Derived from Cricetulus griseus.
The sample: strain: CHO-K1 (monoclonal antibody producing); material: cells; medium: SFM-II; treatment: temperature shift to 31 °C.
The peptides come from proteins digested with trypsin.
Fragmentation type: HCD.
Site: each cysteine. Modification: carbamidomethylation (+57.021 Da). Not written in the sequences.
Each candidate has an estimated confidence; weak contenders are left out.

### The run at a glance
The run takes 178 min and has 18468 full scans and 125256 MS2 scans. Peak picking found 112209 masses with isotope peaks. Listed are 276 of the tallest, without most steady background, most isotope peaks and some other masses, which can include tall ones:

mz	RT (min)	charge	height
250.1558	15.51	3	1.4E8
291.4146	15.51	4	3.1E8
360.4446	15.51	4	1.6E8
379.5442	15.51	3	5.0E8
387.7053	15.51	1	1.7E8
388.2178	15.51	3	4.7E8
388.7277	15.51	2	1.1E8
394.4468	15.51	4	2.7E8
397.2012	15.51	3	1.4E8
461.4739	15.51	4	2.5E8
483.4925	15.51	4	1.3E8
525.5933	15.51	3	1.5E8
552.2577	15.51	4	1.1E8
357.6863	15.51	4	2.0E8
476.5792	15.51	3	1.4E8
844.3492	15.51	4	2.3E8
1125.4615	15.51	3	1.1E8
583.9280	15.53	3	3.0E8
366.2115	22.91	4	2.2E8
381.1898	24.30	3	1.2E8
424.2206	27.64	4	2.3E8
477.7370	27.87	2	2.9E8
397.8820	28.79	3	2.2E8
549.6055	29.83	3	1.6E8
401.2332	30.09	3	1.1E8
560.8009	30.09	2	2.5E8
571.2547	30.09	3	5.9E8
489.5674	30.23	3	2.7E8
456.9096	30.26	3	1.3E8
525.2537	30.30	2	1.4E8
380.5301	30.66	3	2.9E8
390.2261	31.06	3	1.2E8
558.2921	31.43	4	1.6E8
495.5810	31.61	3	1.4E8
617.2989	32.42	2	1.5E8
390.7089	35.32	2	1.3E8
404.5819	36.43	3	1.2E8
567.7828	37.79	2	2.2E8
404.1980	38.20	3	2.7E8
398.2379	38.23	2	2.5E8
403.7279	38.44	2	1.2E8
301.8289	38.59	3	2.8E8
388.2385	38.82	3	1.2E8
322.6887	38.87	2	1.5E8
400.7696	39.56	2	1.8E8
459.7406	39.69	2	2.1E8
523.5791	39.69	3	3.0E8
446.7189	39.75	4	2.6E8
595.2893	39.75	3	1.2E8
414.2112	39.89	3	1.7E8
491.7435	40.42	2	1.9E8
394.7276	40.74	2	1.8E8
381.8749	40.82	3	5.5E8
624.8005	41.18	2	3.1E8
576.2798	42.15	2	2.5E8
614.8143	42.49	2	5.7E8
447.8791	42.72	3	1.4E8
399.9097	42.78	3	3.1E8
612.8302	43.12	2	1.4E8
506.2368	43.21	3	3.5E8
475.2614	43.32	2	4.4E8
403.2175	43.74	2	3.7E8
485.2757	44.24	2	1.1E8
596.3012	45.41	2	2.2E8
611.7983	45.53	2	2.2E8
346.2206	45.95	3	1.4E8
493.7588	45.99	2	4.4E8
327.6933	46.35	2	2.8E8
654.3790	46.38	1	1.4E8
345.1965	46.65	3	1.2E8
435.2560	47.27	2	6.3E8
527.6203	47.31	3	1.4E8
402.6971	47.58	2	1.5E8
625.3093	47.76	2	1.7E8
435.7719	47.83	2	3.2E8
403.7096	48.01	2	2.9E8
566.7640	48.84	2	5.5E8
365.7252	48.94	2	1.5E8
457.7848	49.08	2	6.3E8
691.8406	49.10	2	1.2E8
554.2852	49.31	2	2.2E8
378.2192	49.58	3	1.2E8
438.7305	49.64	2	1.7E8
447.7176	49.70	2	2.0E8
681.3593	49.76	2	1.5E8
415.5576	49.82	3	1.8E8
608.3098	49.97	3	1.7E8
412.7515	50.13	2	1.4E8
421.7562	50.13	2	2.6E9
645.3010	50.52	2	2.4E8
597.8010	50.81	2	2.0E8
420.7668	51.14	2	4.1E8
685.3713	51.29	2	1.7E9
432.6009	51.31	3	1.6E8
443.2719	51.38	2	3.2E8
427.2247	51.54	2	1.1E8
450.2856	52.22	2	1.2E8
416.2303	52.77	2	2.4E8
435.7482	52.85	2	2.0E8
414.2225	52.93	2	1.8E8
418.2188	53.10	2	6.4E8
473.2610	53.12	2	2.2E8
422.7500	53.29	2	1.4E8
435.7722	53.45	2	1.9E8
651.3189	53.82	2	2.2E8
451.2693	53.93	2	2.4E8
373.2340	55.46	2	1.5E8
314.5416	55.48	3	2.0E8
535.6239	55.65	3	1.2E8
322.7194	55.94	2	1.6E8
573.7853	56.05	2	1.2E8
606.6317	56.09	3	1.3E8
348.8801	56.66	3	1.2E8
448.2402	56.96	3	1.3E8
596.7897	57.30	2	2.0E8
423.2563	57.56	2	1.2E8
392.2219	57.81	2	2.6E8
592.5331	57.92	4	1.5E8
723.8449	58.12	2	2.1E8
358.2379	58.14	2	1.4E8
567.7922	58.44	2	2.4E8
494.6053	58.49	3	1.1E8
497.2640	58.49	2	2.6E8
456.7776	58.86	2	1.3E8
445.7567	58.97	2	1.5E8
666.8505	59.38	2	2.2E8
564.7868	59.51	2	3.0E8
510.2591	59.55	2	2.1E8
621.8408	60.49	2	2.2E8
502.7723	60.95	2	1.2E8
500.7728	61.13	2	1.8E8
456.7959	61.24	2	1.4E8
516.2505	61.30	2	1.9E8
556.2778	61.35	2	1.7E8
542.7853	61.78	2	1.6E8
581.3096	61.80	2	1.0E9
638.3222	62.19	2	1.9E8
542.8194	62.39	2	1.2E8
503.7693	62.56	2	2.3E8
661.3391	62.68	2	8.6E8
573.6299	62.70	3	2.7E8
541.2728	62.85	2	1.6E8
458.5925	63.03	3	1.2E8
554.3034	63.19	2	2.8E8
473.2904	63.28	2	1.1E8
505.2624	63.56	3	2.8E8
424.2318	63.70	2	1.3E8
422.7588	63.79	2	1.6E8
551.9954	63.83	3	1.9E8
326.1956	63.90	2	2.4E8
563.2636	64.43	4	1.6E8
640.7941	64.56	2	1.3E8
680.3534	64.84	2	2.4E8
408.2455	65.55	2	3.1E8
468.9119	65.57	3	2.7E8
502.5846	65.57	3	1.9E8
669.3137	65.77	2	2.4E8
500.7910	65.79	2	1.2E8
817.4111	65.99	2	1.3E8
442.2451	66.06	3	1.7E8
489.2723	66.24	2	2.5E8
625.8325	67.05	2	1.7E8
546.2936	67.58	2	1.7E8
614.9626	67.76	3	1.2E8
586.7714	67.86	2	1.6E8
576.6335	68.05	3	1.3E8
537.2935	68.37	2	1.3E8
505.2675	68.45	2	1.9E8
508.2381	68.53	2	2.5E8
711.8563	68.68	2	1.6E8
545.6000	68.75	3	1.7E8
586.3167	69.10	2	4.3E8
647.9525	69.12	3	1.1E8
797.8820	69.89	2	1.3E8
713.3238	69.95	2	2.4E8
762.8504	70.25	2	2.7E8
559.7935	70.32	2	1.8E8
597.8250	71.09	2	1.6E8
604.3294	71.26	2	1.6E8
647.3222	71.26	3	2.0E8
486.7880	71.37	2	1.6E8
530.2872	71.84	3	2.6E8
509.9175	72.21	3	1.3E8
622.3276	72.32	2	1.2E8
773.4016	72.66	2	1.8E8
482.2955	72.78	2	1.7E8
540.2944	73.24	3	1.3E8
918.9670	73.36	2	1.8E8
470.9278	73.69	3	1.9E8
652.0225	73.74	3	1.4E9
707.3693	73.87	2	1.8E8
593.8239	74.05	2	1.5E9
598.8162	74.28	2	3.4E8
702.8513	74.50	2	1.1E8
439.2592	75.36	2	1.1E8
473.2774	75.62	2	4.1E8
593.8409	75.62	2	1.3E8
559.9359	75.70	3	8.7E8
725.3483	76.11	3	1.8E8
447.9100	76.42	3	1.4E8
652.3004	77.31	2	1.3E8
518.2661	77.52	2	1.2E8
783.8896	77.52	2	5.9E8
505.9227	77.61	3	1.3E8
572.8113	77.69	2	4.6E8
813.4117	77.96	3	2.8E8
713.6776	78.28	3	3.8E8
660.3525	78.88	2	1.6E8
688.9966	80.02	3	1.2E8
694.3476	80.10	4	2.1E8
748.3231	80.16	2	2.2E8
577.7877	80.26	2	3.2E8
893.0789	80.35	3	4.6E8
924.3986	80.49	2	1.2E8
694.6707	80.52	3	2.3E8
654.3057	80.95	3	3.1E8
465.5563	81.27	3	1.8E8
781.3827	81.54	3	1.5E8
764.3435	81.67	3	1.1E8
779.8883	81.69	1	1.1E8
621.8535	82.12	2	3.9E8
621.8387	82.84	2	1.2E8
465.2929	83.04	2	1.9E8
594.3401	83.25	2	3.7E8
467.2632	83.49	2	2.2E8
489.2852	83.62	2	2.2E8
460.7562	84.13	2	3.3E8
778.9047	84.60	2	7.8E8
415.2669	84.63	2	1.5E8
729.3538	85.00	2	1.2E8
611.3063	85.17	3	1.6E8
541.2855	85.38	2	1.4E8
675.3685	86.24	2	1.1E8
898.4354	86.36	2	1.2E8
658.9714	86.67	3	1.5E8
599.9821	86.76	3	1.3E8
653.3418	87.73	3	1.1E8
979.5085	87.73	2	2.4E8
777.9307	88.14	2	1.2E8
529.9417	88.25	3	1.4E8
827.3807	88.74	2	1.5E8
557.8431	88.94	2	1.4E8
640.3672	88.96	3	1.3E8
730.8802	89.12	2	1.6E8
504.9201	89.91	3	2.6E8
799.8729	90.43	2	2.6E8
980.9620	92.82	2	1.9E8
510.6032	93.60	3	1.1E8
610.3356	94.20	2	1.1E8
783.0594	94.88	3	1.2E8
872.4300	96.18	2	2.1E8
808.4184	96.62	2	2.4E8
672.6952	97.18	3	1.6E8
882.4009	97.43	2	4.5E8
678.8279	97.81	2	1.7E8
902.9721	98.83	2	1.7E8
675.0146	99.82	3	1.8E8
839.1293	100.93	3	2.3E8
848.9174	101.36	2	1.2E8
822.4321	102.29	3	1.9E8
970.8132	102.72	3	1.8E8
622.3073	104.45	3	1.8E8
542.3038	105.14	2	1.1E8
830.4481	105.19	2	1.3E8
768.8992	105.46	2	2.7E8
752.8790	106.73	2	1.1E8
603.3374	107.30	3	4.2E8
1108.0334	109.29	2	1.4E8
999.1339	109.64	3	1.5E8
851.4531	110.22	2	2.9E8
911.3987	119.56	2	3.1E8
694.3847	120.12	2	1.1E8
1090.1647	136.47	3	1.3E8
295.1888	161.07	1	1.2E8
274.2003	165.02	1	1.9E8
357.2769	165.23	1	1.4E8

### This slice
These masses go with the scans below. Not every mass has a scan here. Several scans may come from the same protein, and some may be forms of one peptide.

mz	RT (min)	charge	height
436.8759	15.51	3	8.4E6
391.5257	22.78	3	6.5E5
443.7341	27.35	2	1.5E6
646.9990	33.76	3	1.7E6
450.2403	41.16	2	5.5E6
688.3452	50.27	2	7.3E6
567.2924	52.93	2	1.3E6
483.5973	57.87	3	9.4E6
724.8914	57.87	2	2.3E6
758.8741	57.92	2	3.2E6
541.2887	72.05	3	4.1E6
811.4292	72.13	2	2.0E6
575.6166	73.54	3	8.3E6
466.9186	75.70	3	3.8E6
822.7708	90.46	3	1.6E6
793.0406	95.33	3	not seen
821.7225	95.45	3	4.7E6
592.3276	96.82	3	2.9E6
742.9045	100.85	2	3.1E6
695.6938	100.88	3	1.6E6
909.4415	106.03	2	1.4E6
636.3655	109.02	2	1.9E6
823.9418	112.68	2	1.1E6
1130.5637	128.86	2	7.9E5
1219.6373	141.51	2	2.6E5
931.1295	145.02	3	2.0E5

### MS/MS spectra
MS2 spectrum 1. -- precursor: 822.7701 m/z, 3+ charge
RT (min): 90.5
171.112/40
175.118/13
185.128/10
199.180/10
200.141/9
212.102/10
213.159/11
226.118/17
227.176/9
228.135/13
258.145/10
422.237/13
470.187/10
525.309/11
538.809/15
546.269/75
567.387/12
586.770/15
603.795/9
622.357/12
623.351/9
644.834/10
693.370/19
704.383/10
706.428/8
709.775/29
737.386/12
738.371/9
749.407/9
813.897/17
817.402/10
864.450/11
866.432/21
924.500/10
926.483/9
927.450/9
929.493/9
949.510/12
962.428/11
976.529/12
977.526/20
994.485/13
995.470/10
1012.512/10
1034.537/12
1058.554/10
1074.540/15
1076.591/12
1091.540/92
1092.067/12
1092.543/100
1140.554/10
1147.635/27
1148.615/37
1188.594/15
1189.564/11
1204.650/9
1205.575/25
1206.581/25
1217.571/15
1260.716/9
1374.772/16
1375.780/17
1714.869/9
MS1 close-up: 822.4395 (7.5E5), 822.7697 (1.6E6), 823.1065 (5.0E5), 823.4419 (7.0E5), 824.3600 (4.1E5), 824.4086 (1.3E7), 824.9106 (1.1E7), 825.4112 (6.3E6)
Labelled peaks: {"b2": 171.112, "internal LA": 185.128, "internal AK": 200.141, "internal PN": 212.102, "internal VL": 213.159, "internal PQ": 226.118, "internal NL": 228.135, "y2-NH3": 258.145, "y3": 422.237, "internal N(deam)PQE": 470.187, "b11++": 538.809, "y9++": 546.269, "y10++": 603.795, "y5": 622.357, "y6": 737.386, "y7": 866.432, "y8": 994.485, "y19++": 1034.537, "b11": 1076.591, "y9": 1091.540, "y20++": 1092.067, "y9 M+1": 1092.543, "b12": 1147.635, "y21++": 1148.615, "y10": 1206.581, "b13": 1260.716, "b14": 1375.780, "y15": 1714.869}
Peptide call: AVLDGPAKPNLALN(deam)PQEDSLFQK
Confidence: 0.85
Runners-up: AVLDGPAKPNLALNPQEDSLFQK via the M+1 peak (confidence 0.10)
The 1 Da shift has two readings: isotope or deamidation.
Source protein: MKI67 FHA domain-interacting nucleolar phosphoprotein (Nifk, G3H134)

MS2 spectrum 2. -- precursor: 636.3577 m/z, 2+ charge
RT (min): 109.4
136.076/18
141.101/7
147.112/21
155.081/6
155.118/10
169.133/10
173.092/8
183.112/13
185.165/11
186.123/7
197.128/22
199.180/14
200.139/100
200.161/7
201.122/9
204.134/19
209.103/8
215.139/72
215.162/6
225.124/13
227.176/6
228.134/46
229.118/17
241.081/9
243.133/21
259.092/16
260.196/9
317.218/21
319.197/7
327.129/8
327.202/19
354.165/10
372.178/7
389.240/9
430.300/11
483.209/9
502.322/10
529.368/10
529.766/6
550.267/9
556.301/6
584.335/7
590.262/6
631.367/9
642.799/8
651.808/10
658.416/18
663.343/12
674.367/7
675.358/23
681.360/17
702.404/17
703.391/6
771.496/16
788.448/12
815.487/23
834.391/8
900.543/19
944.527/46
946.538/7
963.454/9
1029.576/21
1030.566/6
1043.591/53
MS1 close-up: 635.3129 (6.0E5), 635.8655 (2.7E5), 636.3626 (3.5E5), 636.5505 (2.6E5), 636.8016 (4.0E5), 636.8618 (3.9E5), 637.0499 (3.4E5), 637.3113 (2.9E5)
Labelled peaks: {"y1": 147.112, "y2-H2O": 186.123, "y2": 204.134, "a2": 215.139, "b2-H2O": 225.124, "b2": 243.133, "y3": 317.218, "b3-H2O": 354.165, "b3": 372.178, "y4": 430.300, "b4-H2O": 483.209, "y5": 529.368, "y6": 658.416, "y7": 771.496, "y8": 900.543, "y9": 1029.576}
Peptide call: ELEELEVILGK
Confidence: 0.99
Runners-up: none
Source protein: Regulator of microtubule dynamics protein 3 (Rmdn3, A0A8C2MC83)
Apparently also in the isolation window: NLVELAELELK/2 at m/z 635.86, with b2 228.134, y2 260.196, b3 327.202, y3 389.240, y4 502.322, y5 631.367, y6 702.404, y7 815.487, y8 944.527, y9 1043.591

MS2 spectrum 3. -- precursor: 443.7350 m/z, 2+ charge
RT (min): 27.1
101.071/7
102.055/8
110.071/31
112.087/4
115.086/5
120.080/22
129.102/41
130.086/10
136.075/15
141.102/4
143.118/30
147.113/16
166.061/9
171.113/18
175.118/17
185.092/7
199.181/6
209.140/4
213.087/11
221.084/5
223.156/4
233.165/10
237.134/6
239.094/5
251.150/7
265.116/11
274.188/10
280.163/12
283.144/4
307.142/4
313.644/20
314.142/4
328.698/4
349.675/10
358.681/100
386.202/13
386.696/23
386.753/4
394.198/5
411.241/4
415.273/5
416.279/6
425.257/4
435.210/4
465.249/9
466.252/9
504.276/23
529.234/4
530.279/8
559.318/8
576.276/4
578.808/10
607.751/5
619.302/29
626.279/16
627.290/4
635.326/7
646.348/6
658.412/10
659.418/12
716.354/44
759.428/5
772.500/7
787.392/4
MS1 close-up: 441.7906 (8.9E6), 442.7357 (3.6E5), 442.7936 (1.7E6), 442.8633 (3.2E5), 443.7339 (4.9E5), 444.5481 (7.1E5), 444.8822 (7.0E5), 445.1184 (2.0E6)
Labelled peaks: {"imm(E)": 102.055, "imm(R-NH3)": 112.087, "a2": 143.118, "b2": 171.113, "y1": 175.118, "y2": 274.188, "y6-H2O++": 349.675, "y6++": 358.681, "y3-NH3": 386.202, "y7++": 394.198, "y4": 504.276, "y5": 619.302, "y6": 716.354, "y7": 787.392}
Peptide call: VAPDTEVR
Confidence: 0.99
Runners-up: none
Source protein: Chondroitin sulfate proteoglycan 4 (Cspg4, A0A9J7JMH9)

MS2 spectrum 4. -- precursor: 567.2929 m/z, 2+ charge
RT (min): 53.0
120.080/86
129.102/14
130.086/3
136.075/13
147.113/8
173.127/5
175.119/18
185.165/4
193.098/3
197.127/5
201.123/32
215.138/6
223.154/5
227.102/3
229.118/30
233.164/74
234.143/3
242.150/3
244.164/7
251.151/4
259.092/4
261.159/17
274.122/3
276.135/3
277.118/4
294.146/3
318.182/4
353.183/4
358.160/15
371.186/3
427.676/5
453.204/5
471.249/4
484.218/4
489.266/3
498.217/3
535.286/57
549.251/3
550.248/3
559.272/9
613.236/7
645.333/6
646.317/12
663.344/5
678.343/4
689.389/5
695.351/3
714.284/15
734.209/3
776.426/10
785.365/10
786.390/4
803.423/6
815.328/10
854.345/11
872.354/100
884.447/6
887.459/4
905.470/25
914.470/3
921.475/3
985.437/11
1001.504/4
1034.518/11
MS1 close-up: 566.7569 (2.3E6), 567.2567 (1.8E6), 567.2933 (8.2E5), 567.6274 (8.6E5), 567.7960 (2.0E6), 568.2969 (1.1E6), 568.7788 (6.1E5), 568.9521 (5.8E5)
Labelled peaks: {"imm(F)": 120.080, "y1-H2O": 129.102, "y1-NH3": 130.086, "y1": 147.113, "a2": 201.123, "b2": 229.118, "y2": 234.143, "internal LQ": 242.150, "internal EE": 259.092, "b3": 358.160, "b4": 471.249, "y5": 535.286, "y6-H2O": 645.333, "y6-NH3": 646.317, "y6": 663.344, "b6-H2O": 678.343, "y7": 776.426, "y8-H2O": 887.459, "y8": 905.470, "y9": 1034.518}
Peptide call: VEELQPGFSK
Confidence: 0.99
Runners-up: none
Source protein: Regulator of microtubule dynamics protein 3 (Rmdn3, A0A8C2MC83)

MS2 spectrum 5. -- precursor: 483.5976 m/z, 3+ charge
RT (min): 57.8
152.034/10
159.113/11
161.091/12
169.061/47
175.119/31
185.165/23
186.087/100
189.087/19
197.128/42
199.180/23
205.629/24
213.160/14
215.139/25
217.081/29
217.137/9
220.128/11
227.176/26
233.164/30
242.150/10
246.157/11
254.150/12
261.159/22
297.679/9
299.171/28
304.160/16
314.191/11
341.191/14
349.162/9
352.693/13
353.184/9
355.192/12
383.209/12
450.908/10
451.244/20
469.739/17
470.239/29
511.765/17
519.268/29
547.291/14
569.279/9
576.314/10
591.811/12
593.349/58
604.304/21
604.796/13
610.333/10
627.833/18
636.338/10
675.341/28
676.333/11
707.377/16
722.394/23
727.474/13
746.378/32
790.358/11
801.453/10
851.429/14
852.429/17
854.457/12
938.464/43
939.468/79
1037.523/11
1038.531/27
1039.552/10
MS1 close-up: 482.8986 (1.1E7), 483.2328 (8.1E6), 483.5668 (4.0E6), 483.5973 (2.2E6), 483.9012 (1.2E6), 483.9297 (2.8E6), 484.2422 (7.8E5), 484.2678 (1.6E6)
Labelled peaks: {"b2-NH3": 169.061, "y1": 175.119, "b2": 186.087, "y2": 246.157, "b3": 299.171, "y6-H2O++": 352.693, "y6-NH3++": 353.184, "y3": 383.209, "y8++": 469.739, "y9++": 519.268, "y5": 593.349, "y6": 722.394, "y7": 851.429, "y8": 938.464, "y9": 1037.523}
Peptide call: GQLLVSEEPLHAR
Confidence: 0.99
Runners-up: none
Source protein: Chondroitin sulfate proteoglycan 4 (Cspg4, A0A9J7JMH9)

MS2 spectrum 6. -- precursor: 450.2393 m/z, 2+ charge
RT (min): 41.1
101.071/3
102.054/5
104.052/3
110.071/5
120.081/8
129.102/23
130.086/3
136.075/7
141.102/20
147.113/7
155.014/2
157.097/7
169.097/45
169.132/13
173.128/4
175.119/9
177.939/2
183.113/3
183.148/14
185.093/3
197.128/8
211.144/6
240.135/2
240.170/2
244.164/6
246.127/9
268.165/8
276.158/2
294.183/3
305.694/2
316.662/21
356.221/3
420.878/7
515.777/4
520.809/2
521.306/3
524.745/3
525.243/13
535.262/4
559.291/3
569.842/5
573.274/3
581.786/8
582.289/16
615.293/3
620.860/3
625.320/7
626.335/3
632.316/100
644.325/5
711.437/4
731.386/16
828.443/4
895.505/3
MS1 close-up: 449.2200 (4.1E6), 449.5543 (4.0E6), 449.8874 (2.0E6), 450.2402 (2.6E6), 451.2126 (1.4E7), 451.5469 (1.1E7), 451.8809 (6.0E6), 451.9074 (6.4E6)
Labelled peaks: {"a2": 141.102, "internal PS-CO": 157.097, "b2": 169.097, "internal PV-CO": 169.132, "y1": 175.119, "internal PS": 185.093, "internal PV": 197.128, "a3": 240.170, "b3": 268.165, "internal PVP": 294.183, "y5++": 316.662, "y4": 535.262, "y5-NH3": 615.293, "y5": 632.316, "y6": 731.386, "y7": 828.443}
Peptide call: APVPSCLR
Confidence: 0.99
Runners-up: none
Source protein: Chondroitin sulfate proteoglycan 4 (Cspg4, A0A9J7JMH9)

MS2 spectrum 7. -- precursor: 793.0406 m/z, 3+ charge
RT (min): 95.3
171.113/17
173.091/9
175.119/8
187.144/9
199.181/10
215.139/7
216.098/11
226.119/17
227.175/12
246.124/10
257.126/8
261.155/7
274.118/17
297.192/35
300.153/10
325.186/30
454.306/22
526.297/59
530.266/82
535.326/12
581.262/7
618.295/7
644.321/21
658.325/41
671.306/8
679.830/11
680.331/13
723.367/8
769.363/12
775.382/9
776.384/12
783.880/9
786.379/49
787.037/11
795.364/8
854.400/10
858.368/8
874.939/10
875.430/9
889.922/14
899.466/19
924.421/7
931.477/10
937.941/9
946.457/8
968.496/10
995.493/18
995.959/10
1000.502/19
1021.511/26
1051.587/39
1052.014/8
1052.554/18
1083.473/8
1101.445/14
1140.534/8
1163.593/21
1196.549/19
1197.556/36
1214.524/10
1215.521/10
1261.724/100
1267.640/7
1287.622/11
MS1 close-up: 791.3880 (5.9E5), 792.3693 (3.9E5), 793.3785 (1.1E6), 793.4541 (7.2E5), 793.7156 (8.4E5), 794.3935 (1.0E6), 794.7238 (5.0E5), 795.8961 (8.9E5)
Labelled peaks: {"y1": 175.119, "y5-NH3++": 257.126, "y5": 530.266, "y6": 658.325, "y7-NH3": 769.363, "y7": 786.379, "p-H2O+++": 787.037, "y8": 899.466, "y18++": 995.493, "y9": 1000.502, "b11": 1101.445, "y10": 1163.593, "b12": 1214.524, "b12 M+1": 1215.521}
Peptide call: GTDNDSGPEDLIYTIQQPSNGR
Confidence: 0.90
Runners-up: none
Source protein: Chondroitin sulfate proteoglycan 4 (Cspg4, A0A9J7JMH9)

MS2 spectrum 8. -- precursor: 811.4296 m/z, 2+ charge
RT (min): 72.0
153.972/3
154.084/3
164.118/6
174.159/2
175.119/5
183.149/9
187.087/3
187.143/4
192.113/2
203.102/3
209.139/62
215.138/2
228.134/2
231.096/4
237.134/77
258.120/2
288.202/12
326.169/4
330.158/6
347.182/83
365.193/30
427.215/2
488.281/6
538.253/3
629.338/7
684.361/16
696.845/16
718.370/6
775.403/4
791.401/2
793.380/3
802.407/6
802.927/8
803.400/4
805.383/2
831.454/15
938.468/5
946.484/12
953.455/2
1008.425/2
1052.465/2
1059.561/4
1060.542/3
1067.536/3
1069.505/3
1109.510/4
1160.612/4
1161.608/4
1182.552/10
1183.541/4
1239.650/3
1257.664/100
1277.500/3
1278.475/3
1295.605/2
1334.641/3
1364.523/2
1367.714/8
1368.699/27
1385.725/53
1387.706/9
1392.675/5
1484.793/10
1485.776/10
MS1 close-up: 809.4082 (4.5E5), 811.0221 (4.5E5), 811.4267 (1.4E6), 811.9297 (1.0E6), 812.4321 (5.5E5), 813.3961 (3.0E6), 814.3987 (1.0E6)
Labelled peaks: {"y1": 175.119, "internal TL-CO": 187.143, "internal TE-CO": 203.102, "a2": 209.139, "internal TL": 215.138, "internal VQ": 228.134, "internal TE": 231.096, "b2": 237.134, "y2": 288.202, "b3-H2O": 347.182, "b3": 365.193, "internal PTLD": 427.215, "y4": 488.281, "y11++": 629.338, "y12-H2O++": 684.361, "y6": 718.370, "b7": 791.401, "y7": 831.454, "y8": 946.484, "y9": 1059.561, "y10": 1160.612, "y10 M+1": 1161.608, "y11-H2O": 1239.650, "y11": 1257.664, "y12-H2O": 1367.714, "y12-NH3": 1368.699, "y12": 1385.725, "y13": 1484.793}
Peptide call: HVQPTLDLTEAELR
Confidence: 0.99
Runners-up: none
Source protein: Chondroitin sulfate proteoglycan 4 (Cspg4, A0A9J7JMH9)

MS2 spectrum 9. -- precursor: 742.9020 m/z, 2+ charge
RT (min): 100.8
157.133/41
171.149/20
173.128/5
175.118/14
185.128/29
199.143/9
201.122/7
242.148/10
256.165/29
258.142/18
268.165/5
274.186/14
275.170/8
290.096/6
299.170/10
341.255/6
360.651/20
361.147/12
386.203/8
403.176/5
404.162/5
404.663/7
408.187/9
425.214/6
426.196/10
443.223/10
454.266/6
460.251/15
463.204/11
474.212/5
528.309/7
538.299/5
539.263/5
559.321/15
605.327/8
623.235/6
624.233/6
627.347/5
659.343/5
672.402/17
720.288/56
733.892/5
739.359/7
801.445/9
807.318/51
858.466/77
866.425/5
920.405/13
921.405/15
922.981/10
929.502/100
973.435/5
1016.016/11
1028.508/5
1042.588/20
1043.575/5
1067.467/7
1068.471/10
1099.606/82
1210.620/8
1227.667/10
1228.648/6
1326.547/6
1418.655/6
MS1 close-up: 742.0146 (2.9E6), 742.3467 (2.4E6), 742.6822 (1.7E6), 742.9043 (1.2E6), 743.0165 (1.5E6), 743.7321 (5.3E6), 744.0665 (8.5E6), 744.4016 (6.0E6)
Labelled peaks: {"y1": 175.118, "internal LQ": 242.148, "b3": 258.142, "y2": 274.186, "internal GLQ": 299.170, "b4": 386.203, "b5-H2O": 425.214, "b5-NH3": 426.196, "b5": 443.223, "y4": 460.251, "b6-H2O": 538.299, "y5": 559.321, "y12-H2O++": 605.327, "b7": 627.347, "y6": 672.402, "y7": 801.445, "y8": 858.466, "y9": 929.502, "y10": 1042.588, "y11": 1099.606, "y12": 1227.667}
Peptide call: SGLQGLAGEIVGEVR
Confidence: 0.99
Runners-up: none
Source protein: Regulator of microtubule dynamics protein 3 (Rmdn3, A0A8C2MC83)
Apparently also in the isolation window: AIAISSDLQEEFISPCGACR/3 at m/z 742.01, with b2 185.128, b3 256.165, y4 463.204, y5 623.235, y6 720.288, y7 807.318, y8 920.405, y9 1067.467

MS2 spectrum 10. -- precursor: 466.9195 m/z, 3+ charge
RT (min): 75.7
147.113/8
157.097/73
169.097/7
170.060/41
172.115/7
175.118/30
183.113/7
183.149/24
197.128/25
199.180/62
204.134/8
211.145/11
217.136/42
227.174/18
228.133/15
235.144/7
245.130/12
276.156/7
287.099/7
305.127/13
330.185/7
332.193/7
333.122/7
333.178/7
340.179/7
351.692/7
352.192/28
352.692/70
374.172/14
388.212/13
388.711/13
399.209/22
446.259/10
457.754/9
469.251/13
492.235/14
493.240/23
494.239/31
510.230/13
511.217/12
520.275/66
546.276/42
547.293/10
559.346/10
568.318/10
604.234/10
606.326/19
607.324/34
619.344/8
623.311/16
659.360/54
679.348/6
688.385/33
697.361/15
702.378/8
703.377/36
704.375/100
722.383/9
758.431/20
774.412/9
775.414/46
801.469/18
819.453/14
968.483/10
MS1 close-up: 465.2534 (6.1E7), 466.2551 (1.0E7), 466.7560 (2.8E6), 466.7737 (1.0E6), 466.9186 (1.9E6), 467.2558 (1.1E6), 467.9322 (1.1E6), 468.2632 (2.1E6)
Labelled peaks: {"y1": 175.118, "y5++": 330.185, "y3": 399.209, "b5-H2O": 510.230, "b5-NH3": 511.217, "y4": 546.276, "b6-H2O": 623.311, "y5": 659.360, "b7-H2O": 722.383, "y6": 758.431}
Peptide call: QLDNGLVLFSHR
Confidence: 0.90
Runners-up: none
Source protein: Chondroitin sulfate proteoglycan 4 (Cspg4, A0A9J7JMH9)

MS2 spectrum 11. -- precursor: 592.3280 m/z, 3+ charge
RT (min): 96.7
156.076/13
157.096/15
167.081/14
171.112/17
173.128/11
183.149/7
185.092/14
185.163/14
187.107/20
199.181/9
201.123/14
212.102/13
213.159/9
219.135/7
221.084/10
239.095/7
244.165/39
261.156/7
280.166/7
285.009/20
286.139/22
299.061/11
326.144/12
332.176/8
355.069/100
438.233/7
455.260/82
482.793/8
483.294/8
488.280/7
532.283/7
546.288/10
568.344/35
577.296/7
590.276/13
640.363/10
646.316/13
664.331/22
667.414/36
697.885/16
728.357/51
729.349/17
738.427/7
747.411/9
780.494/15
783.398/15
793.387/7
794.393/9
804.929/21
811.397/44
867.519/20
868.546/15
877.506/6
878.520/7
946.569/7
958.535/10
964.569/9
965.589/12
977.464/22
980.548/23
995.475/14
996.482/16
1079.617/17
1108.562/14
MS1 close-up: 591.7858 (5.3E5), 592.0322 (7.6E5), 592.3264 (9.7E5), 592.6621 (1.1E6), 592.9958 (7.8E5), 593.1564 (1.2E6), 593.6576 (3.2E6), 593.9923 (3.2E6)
Labelled peaks: {"y2": 244.165, "internal GID": 286.139, "y4-NH3": 438.233, "y4": 455.260, "y9++": 482.793, "y9++ M+1": 483.294, "y5": 568.344, "b5": 577.296, "b6-H2O": 646.316, "b6": 664.331, "y6": 667.414, "y7": 780.494, "a7": 783.398, "b7-H2O": 793.387, "b7": 811.397, "y8": 867.519, "y9-H2O": 946.569, "y9": 964.569, "b9-H2O": 977.464, "b9": 995.475, "b9 M+1": 996.482, "b10": 1108.562}
Peptide call: KGIDYSFPSLVLPNPK
Confidence: 0.99
Runners-up: none
Source protein: MKI67 FHA domain-interacting nucleolar phosphoprotein (Nifk, G3H134)

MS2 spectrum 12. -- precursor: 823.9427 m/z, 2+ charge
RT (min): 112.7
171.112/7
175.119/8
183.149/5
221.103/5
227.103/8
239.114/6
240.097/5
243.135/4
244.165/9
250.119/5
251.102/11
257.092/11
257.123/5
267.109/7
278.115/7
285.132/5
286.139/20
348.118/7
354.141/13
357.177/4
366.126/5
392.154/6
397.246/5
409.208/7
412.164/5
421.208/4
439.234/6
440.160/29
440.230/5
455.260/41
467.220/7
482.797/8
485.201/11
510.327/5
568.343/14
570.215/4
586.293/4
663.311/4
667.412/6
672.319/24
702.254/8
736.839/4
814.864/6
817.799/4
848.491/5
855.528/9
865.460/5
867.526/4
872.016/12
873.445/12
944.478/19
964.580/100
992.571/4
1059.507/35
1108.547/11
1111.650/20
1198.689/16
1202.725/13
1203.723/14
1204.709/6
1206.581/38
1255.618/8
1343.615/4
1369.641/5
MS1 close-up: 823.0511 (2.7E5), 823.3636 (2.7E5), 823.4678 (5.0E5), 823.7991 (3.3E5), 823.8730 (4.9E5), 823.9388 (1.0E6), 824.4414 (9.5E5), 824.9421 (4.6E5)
Against scan 11, this peptide measures about 128.09 Da lighter. Recurring here: that scan's y2, y4, y5, y6, y8, y9 and y9++.
Labelled peaks: {"b2": 171.112, "y2": 244.165, "b3": 286.139, "internal DYS-H2O": 348.118, "internal DYS": 366.126, "internal PSLV": 397.246, "y4": 455.260, "y9++": 482.797, "internal PSLVL": 510.327, "y5": 568.343, "y6": 667.412, "y8": 867.526, "y9": 964.580, "y10": 1111.650, "y11": 1198.689}
Peptide call: GIDYSFPSLVLPNPK
Confidence: 0.99
Runners-up: none
Source protein: MKI67 FHA domain-interacting nucleolar phosphoprotein (Nifk, G3H134)

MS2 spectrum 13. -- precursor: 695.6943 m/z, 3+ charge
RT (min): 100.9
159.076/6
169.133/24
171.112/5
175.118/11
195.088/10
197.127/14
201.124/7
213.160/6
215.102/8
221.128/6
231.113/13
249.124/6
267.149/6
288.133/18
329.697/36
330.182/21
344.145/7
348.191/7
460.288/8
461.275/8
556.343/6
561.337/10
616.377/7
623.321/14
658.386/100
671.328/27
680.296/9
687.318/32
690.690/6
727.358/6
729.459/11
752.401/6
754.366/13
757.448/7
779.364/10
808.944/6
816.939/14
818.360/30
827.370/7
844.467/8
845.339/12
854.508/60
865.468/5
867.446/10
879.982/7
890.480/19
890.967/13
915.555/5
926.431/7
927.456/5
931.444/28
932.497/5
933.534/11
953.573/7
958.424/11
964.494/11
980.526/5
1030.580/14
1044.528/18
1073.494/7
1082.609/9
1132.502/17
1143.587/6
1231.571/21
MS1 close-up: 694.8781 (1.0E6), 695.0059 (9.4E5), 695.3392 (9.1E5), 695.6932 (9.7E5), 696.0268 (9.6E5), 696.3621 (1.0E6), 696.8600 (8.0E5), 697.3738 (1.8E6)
Labelled peaks: {"b2": 159.076, "internal VP-CO": 169.133, "y1": 175.118, "internal VP": 197.127, "b3-H2O": 288.133, "y6++": 329.697, "y4": 460.288, "y5": 561.337, "y6": 658.386, "b14-NH3++": 754.366, "y7": 757.448, "y15++": 816.939, "y8": 854.508, "y9": 953.573, "y10": 1082.609, "b10": 1132.502, "b11": 1231.571}
Peptide call: ASFFGENHLEVPVPTALTR
Confidence: 0.99
Runners-up: none
Source protein: Chondroitin sulfate proteoglycan 4 (Cspg4, A0A9J7JMH9)

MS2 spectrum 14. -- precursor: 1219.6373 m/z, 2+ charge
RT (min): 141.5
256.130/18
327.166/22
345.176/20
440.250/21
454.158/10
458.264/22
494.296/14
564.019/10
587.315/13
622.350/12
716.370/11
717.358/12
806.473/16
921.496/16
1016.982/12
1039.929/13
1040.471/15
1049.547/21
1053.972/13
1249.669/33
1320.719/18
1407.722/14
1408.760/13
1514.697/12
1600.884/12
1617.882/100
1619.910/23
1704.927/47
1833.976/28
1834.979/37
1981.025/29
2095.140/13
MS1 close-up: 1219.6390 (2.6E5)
Labelled peaks: {"b3-H2O": 256.130, "b4-H2O": 327.166, "b4": 345.176, "b5-H2O": 440.250, "b5": 458.264, "y4": 494.296, "b6-H2O": 587.315, "y5": 622.350, "b7-H2O": 716.370, "y7": 806.473, "y8": 921.496, "y9": 1049.547, "y11": 1249.669, "y12": 1320.719, "y13": 1407.722, "y15-NH3": 1600.884, "y15": 1617.882, "y16": 1704.927, "y17": 1833.976, "y17 M+1": 1834.979, "y18": 1981.025}
Peptide call: TATALFESPLSATVQDALQSFLK
Confidence: 0.99
Runners-up: none
Source protein: Regulator of microtubule dynamics protein 3 (Rmdn3, A0A8C2MC83)

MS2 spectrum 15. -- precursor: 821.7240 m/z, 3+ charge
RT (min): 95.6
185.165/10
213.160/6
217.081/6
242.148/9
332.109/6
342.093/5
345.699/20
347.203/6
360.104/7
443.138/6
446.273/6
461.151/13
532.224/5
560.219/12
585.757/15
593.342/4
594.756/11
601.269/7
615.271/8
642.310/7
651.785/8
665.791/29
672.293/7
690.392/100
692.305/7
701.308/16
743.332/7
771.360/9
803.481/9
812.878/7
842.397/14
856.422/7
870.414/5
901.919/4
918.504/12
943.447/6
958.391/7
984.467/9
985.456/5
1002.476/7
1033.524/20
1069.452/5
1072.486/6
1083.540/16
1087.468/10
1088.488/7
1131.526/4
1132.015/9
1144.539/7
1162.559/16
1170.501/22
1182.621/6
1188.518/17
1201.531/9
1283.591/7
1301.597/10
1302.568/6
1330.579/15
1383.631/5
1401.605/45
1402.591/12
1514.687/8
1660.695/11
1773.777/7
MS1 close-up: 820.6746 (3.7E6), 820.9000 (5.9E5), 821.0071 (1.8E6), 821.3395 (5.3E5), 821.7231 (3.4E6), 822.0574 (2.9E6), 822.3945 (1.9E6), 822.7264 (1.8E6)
Labelled peaks: {"a2": 185.165, "b2": 213.160, "internal SE": 217.081, "internal DSE": 332.109, "internal EDD-H2O": 342.093, "y6++": 345.699, "y3": 347.203, "internal EDD": 360.104, "y4": 446.273, "b10-H2O++": 585.757, "y5": 593.342, "b10++": 594.756, "y6": 690.392, "y7": 803.481, "y8": 918.504, "y9": 1033.524, "b9-H2O": 1069.452, "b9": 1087.468, "y10": 1162.559, "b10-H2O": 1170.501, "b10": 1188.518, "b11-H2O": 1283.591, "b11": 1301.597, "b14": 1660.695, "b15": 1773.777}
Peptide call: LVYQHDDSETIEDDIPFVATR
Confidence: 0.99
Runners-up: none
Source protein: Chondroitin sulfate proteoglycan 4 (Cspg4, A0A9J7JMH9)

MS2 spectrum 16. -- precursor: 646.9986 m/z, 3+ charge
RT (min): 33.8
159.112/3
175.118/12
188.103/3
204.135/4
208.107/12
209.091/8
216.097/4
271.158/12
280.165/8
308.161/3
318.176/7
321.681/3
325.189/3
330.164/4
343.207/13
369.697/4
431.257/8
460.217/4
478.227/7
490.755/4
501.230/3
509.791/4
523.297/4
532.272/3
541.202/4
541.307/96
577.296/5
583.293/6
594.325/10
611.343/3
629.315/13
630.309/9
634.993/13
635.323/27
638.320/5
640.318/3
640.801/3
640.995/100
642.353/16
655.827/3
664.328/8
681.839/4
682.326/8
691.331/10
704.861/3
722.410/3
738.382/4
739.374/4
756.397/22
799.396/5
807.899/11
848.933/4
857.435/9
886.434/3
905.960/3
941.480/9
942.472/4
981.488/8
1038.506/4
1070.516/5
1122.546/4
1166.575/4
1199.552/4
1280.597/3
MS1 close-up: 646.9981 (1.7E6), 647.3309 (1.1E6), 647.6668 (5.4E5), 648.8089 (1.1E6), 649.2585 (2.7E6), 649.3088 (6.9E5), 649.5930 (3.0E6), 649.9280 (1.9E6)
Labelled peaks: {"y1": 175.118, "internal NT-CO": 188.103, "b2-H2O": 208.107, "b2-NH3": 209.091, "internal NT": 216.097, "y5++": 271.158, "b3-NH3": 308.161, "y6++": 321.681, "b3": 325.189, "y3": 343.207, "y7-H2O++": 369.697, "b9-H2O++": 490.755, "y5-H2O": 523.297, "y5": 541.307, "b11-H2O++": 583.293, "b6-H2O": 594.325, "b12-H2O++": 640.318, "b12-NH3++": 640.801, "p-H2O+++": 640.995, "y6": 642.353, "y12-NH3++": 655.827, "y12++": 664.328, "b13-NH3++": 691.331, "y13-H2O++": 704.861, "b7-H2O": 722.410, "y7-H2O": 738.382, "y7-NH3": 739.374, "y7": 756.397, "y15-NH3++": 799.396, "y15++": 807.899, "y16-NH3++": 848.933, "y16++": 857.435, "y17++": 905.960, "y9": 941.480, "b9-NH3": 981.488, "b10-NH3": 1038.506, "y10": 1070.516, "b11-NH3": 1166.575, "y11": 1199.552, "b12-NH3": 1280.597}
Peptide call: QPVSTVKEEGQNTPTPAR
Confidence: 0.99
Runners-up: none
Source protein: MKI67 FHA domain-interacting nucleolar phosphoprotein (Nifk, G3H134)

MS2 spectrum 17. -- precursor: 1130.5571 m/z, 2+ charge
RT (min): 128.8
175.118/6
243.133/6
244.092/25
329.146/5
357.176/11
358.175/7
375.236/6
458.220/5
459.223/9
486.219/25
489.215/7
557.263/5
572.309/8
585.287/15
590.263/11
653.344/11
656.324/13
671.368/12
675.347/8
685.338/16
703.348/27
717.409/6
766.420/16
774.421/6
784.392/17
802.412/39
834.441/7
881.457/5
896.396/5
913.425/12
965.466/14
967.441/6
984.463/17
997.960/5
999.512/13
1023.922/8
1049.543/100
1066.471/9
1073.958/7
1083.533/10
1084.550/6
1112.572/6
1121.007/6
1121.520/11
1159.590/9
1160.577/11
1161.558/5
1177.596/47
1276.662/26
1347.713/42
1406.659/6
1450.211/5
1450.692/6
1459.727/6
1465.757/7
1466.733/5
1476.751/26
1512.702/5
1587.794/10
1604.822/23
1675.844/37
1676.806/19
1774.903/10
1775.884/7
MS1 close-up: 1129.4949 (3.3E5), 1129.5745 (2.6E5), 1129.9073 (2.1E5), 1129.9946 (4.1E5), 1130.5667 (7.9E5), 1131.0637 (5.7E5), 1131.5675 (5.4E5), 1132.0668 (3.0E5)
Labelled peaks: {"y1": 175.118, "internal LE": 243.133, "b2": 244.092, "internal AQE": 329.146, "b3": 357.176, "y3": 375.236, "b4": 486.219, "b5": 585.287, "y5": 653.344, "b6": 656.324, "y6": 766.420, "b7": 784.392, "y7": 881.457, "b8-NH3": 896.396, "b8": 913.425, "b9-NH3": 967.441, "b9": 984.463, "y9": 1049.543, "b10": 1083.533, "y10-H2O": 1159.590, "y10-NH3": 1160.577, "y10": 1177.596, "y11": 1276.662, "y12": 1347.713, "y13-NH3": 1459.727, "y13": 1476.751, "y14-NH3": 1587.794, "y14": 1604.822, "y15": 1675.844, "y16": 1774.903}
Peptide call: DQLEVAQEAVQPADIMFSLR
Confidence: 0.90
Runners-up: none
Source protein: Chondroitin sulfate proteoglycan 4 (Cspg4, A0A9J7JMH9)

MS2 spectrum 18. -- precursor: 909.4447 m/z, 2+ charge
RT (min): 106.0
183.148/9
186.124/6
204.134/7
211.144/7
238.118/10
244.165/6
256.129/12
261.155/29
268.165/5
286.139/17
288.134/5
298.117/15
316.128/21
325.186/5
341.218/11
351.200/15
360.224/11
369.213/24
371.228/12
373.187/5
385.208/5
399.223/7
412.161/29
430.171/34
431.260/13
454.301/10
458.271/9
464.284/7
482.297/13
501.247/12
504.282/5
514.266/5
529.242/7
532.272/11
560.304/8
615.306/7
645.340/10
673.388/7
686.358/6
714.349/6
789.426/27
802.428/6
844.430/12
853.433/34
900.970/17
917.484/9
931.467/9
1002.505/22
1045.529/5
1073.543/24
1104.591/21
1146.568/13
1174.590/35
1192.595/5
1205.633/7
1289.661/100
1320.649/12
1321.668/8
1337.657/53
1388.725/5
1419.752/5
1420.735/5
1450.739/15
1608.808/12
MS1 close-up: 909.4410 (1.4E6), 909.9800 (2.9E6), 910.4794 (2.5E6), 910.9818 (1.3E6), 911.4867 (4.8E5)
Labelled peaks: {"a2": 288.134, "b2-H2O": 298.117, "b2": 316.128, "internal PFQ": 373.187, "b3-H2O": 412.161, "b3": 430.171, "y4": 458.271, "a4": 501.247, "y9-H2O++": 514.266, "b4": 529.242, "y11++": 645.340, "y12-NH3++": 686.358, "y7": 789.426, "y8": 917.484, "y9": 1045.529, "y10-H2O": 1174.590, "y10": 1192.595, "y11": 1289.661, "y12": 1388.725}
Peptide call: EWNVPFQQPSFPSVR
Confidence: 0.99
Runners-up: none
Source protein: MKI67 FHA domain-interacting nucleolar phosphoprotein (Nifk, G3H134)
Apparently also in the isolation window: LPGTIYTAAEEIEAVGGK/2 at m/z 909.98, with y2 204.134, b2 211.144, y3 261.155, b3 268.165, y4 360.224, b4 369.213, y5 431.260, b5 482.297, y6 560.304, y7 673.388, y8 802.428, y9 931.467, y10 1002.505, y11 1073.543, b11 1146.568, y13 1337.657, y14 1450.739, y16 1608.808

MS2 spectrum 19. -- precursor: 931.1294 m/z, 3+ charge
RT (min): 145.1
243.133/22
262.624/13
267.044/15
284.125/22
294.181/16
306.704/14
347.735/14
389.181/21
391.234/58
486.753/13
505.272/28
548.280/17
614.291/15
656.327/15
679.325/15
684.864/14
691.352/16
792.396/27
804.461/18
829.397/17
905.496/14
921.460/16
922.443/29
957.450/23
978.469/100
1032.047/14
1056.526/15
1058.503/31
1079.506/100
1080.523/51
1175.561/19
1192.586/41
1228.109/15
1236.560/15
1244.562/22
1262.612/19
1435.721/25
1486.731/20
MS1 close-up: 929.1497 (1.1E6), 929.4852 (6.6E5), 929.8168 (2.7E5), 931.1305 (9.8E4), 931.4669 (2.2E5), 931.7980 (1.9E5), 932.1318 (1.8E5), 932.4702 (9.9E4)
Labelled peaks: {"internal IE": 243.133, "b3-H2O": 284.125, "y2": 294.181, "y3": 391.234, "y4": 505.272, "internal PTETVQ": 656.327, "y5": 691.352, "y6": 792.396, "b8": 829.397, "y7": 921.460, "b9": 957.450, "y8": 978.469, "b10": 1058.503, "y9": 1079.506, "y10-NH3": 1175.561, "y10": 1192.586, "b11": 1244.562, "b13": 1486.731}
Peptide call: ATEPTETVQTWIELLTGETWNPFK
Confidence: 0.99
Runners-up: none
Source protein: Golgi phosphoprotein 3-like (Golph3l, G3H2X3)

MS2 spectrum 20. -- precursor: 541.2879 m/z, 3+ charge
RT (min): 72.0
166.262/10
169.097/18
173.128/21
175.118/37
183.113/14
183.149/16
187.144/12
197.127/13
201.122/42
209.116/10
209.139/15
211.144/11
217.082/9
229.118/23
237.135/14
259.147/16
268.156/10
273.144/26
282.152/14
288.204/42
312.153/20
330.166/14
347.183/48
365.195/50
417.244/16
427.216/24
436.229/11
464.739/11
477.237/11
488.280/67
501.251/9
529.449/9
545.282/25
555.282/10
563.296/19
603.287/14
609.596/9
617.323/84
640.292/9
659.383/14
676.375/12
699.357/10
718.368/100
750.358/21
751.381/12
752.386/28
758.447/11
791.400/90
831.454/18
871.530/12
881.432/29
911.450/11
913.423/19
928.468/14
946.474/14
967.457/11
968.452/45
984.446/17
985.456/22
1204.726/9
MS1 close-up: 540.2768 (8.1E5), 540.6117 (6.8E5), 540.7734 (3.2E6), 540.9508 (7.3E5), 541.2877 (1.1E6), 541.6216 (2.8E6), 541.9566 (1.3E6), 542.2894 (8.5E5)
The same neutral mass as scan 8, in a different charge state and at about the same time. Shared peaks include that scan's b3, b7, y1, y2, y4, y6, y7 and y8.
Labelled peaks: {"y1": 175.118, "internal LD-CO": 201.122, "a2": 209.139, "internal LD": 229.118, "b2": 237.135, "b5-H2O++": 273.144, "b5++": 282.152, "y2": 288.204, "internal TLD-H2O": 312.153, "internal TLD": 330.166, "b3-H2O": 347.183, "b3": 365.195, "y3": 417.244, "internal PTLD": 427.216, "y8-H2O++": 464.739, "y4": 488.280, "b5-H2O": 545.282, "b5": 563.296, "y5": 617.323, "b6": 676.375, "y6": 718.368, "b7": 791.400, "y7": 831.454, "y8-H2O": 928.468, "y8": 946.474}
Peptide call: HVQPTLDLTEAELR
Confidence: 0.99
Runners-up: none
Source protein: Chondroitin sulfate proteoglycan 4 (Cspg4, A0A9J7JMH9)

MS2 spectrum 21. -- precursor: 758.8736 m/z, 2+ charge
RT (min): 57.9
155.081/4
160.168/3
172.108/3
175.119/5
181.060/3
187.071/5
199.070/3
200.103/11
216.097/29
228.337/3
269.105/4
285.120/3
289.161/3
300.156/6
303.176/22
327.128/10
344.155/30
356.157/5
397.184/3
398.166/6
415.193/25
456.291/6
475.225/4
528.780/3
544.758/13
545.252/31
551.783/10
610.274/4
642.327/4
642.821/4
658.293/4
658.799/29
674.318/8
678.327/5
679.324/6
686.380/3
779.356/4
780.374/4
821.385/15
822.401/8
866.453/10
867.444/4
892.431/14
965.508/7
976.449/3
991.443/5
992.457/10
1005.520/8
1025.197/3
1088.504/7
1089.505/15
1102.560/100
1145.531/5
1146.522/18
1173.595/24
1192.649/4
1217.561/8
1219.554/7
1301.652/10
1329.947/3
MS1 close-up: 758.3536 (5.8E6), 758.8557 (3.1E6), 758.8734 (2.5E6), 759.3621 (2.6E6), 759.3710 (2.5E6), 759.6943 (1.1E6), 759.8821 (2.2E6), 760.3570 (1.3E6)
Labelled peaks: {"internal QA-CO": 172.108, "y1": 175.119, "b2-NH3": 199.070, "internal QA": 200.103, "b2": 216.097, "y2": 303.176, "b3-NH3": 327.128, "b3": 344.155, "b4-H2O": 397.184, "b4-NH3": 398.166, "b4": 415.193, "y4": 475.225, "y10++": 551.783, "y12-H2O++": 642.327, "y12-NH3++": 642.821, "y6": 674.318, "y7": 821.385, "y8": 892.431, "y10": 1102.560, "y11": 1173.595, "y12": 1301.652}
Peptide call: SQQAPLAFQAGDQR
Confidence: 0.99
Runners-up: none
Source protein: Chondroitin sulfate proteoglycan 4 (Cspg4, A0A9J7JMH9)

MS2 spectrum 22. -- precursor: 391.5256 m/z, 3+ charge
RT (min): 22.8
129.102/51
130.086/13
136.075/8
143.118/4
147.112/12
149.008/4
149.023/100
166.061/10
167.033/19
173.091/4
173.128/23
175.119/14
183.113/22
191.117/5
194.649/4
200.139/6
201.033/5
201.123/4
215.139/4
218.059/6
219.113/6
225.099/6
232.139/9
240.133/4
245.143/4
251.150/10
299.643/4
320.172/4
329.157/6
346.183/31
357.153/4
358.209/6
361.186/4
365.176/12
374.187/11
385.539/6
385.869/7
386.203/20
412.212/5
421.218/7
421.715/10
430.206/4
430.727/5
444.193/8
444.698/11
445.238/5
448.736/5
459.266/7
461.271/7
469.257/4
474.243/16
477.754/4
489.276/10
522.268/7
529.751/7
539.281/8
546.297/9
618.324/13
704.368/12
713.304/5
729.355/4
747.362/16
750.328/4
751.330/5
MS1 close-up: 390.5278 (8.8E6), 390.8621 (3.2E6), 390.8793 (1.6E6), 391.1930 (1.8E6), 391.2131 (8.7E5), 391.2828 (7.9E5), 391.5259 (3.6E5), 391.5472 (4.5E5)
Labelled peaks: {"y1": 175.119, "b2": 218.059, "y2": 232.139, "y3-NH3": 329.157, "y3": 346.183, "b7++": 357.153, "y8-H2O++": 412.212, "y8++": 421.218, "y4": 459.266, "y9++": 477.754, "y5": 546.297, "y7": 704.368, "b7": 713.304}
Peptide call: GCIHSASLNGR via the M+1 peak
Confidence: 0.99
Runners-up: none
Source protein: Chondroitin sulfate proteoglycan 4 (Cspg4, A0A9J7JMH9)

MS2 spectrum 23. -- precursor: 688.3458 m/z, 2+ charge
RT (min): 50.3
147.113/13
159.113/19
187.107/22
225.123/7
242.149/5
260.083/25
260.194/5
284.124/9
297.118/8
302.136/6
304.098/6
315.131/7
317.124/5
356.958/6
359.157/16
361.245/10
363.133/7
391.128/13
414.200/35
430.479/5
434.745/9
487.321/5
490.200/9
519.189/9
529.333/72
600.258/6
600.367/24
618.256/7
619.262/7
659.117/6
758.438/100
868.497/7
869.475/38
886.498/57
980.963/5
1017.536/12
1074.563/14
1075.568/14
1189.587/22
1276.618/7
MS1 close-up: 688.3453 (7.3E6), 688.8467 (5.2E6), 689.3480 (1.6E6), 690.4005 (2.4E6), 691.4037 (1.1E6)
Labelled peaks: {"y1": 147.113, "a2": 159.113, "b2": 187.107, "y2": 260.194, "b3-H2O": 284.124, "b3": 302.136, "internal DGM": 304.098, "b4": 359.157, "y3": 361.245, "internal SDGM": 391.128, "y9-H2O++": 434.745, "b5": 490.200, "y5": 529.333, "y6": 600.367, "b6": 618.256, "y8": 758.438, "y9-H2O": 868.497, "y9-NH3": 869.475, "y9": 886.498, "y10": 1017.536, "y11": 1074.563, "y11 M+1": 1075.568, "y12": 1189.587, "y13": 1276.618}
Peptide call: VSDGMQASAPATLK
Confidence: 0.99
Runners-up: none
Source protein: Chondroitin sulfate proteoglycan 4 (Cspg4, A0A9J7JMH9)

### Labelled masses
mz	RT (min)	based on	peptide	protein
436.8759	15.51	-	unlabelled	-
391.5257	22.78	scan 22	GCIHSASLNGR via the M+1 peak	Cspg4
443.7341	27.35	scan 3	VAPDTEVR	Cspg4
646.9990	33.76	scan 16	QPVSTVKEEGQNTPTPAR	Nifk
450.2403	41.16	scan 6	APVPSCLR	Cspg4
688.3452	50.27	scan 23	VSDGMQASAPATLK	Cspg4
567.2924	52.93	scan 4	VEELQPGFSK	Rmdn3
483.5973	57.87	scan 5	GQLLVSEEPLHAR	Cspg4
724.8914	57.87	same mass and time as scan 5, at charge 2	GQLLVSEEPLHAR	Cspg4
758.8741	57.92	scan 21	SQQAPLAFQAGDQR	Cspg4
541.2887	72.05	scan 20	HVQPTLDLTEAELR	Cspg4
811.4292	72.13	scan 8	HVQPTLDLTEAELR	Cspg4
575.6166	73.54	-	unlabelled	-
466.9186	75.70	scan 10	QLDNGLVLFSHR	Cspg4
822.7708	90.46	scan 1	AVLDGPAKPNLALN(deam)PQEDSLFQK	Nifk
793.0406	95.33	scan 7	GTDNDSGPEDLIYTIQQPSNGR	Cspg4
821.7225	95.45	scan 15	LVYQHDDSETIEDDIPFVATR	Cspg4
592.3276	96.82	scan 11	KGIDYSFPSLVLPNPK	Nifk
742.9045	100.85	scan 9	SGLQGLAGEIVGEVR	Rmdn3
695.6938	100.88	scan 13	ASFFGENHLEVPVPTALTR	Cspg4
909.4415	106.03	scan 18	EWNVPFQQPSFPSVR	Nifk
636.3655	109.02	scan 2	ELEELEVILGK	Rmdn3
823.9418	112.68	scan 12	GIDYSFPSLVLPNPK	Nifk
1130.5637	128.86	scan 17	DQLEVAQEAVQPADIMFSLR	Cspg4
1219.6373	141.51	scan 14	TATALFESPLSATVQDALQSFLK	Rmdn3
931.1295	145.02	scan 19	ATEPTETVQTWIELLTGETWNPFK	Golph3l

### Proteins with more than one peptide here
- Scans 1, 11, 12, 16 and 18: 5 peptides of MKI67 FHA domain-interacting nucleolar phosphoprotein (Nifk, G3H134). These scans cover residues 2-24, 133-147, 179-194 and 291-308 of its 321 residues.
- Scans 2, 4, 9 and 14: 4 peptides of Regulator of microtubule dynamics protein 3 (Rmdn3, A0A8C2MC83). These scans cover residues 113-127, 387-419 and 461-471 of its 471 residues.
- Scans 3, 5, 6, 7, 8, 10, 13, 15, 17, 20, 21, 22 and 23: 12 peptides of Chondroitin sulfate proteoglycan 4 (Cspg4, A0A9J7JMH9). These scans cover residues 30-48, 168-178, 234-247, 451-464, 528-535, 642-655, 971-991, 1261-1280, 1500-1521, 1526-1533, 1539-1550 and 1759-1771 of its 2323 residues.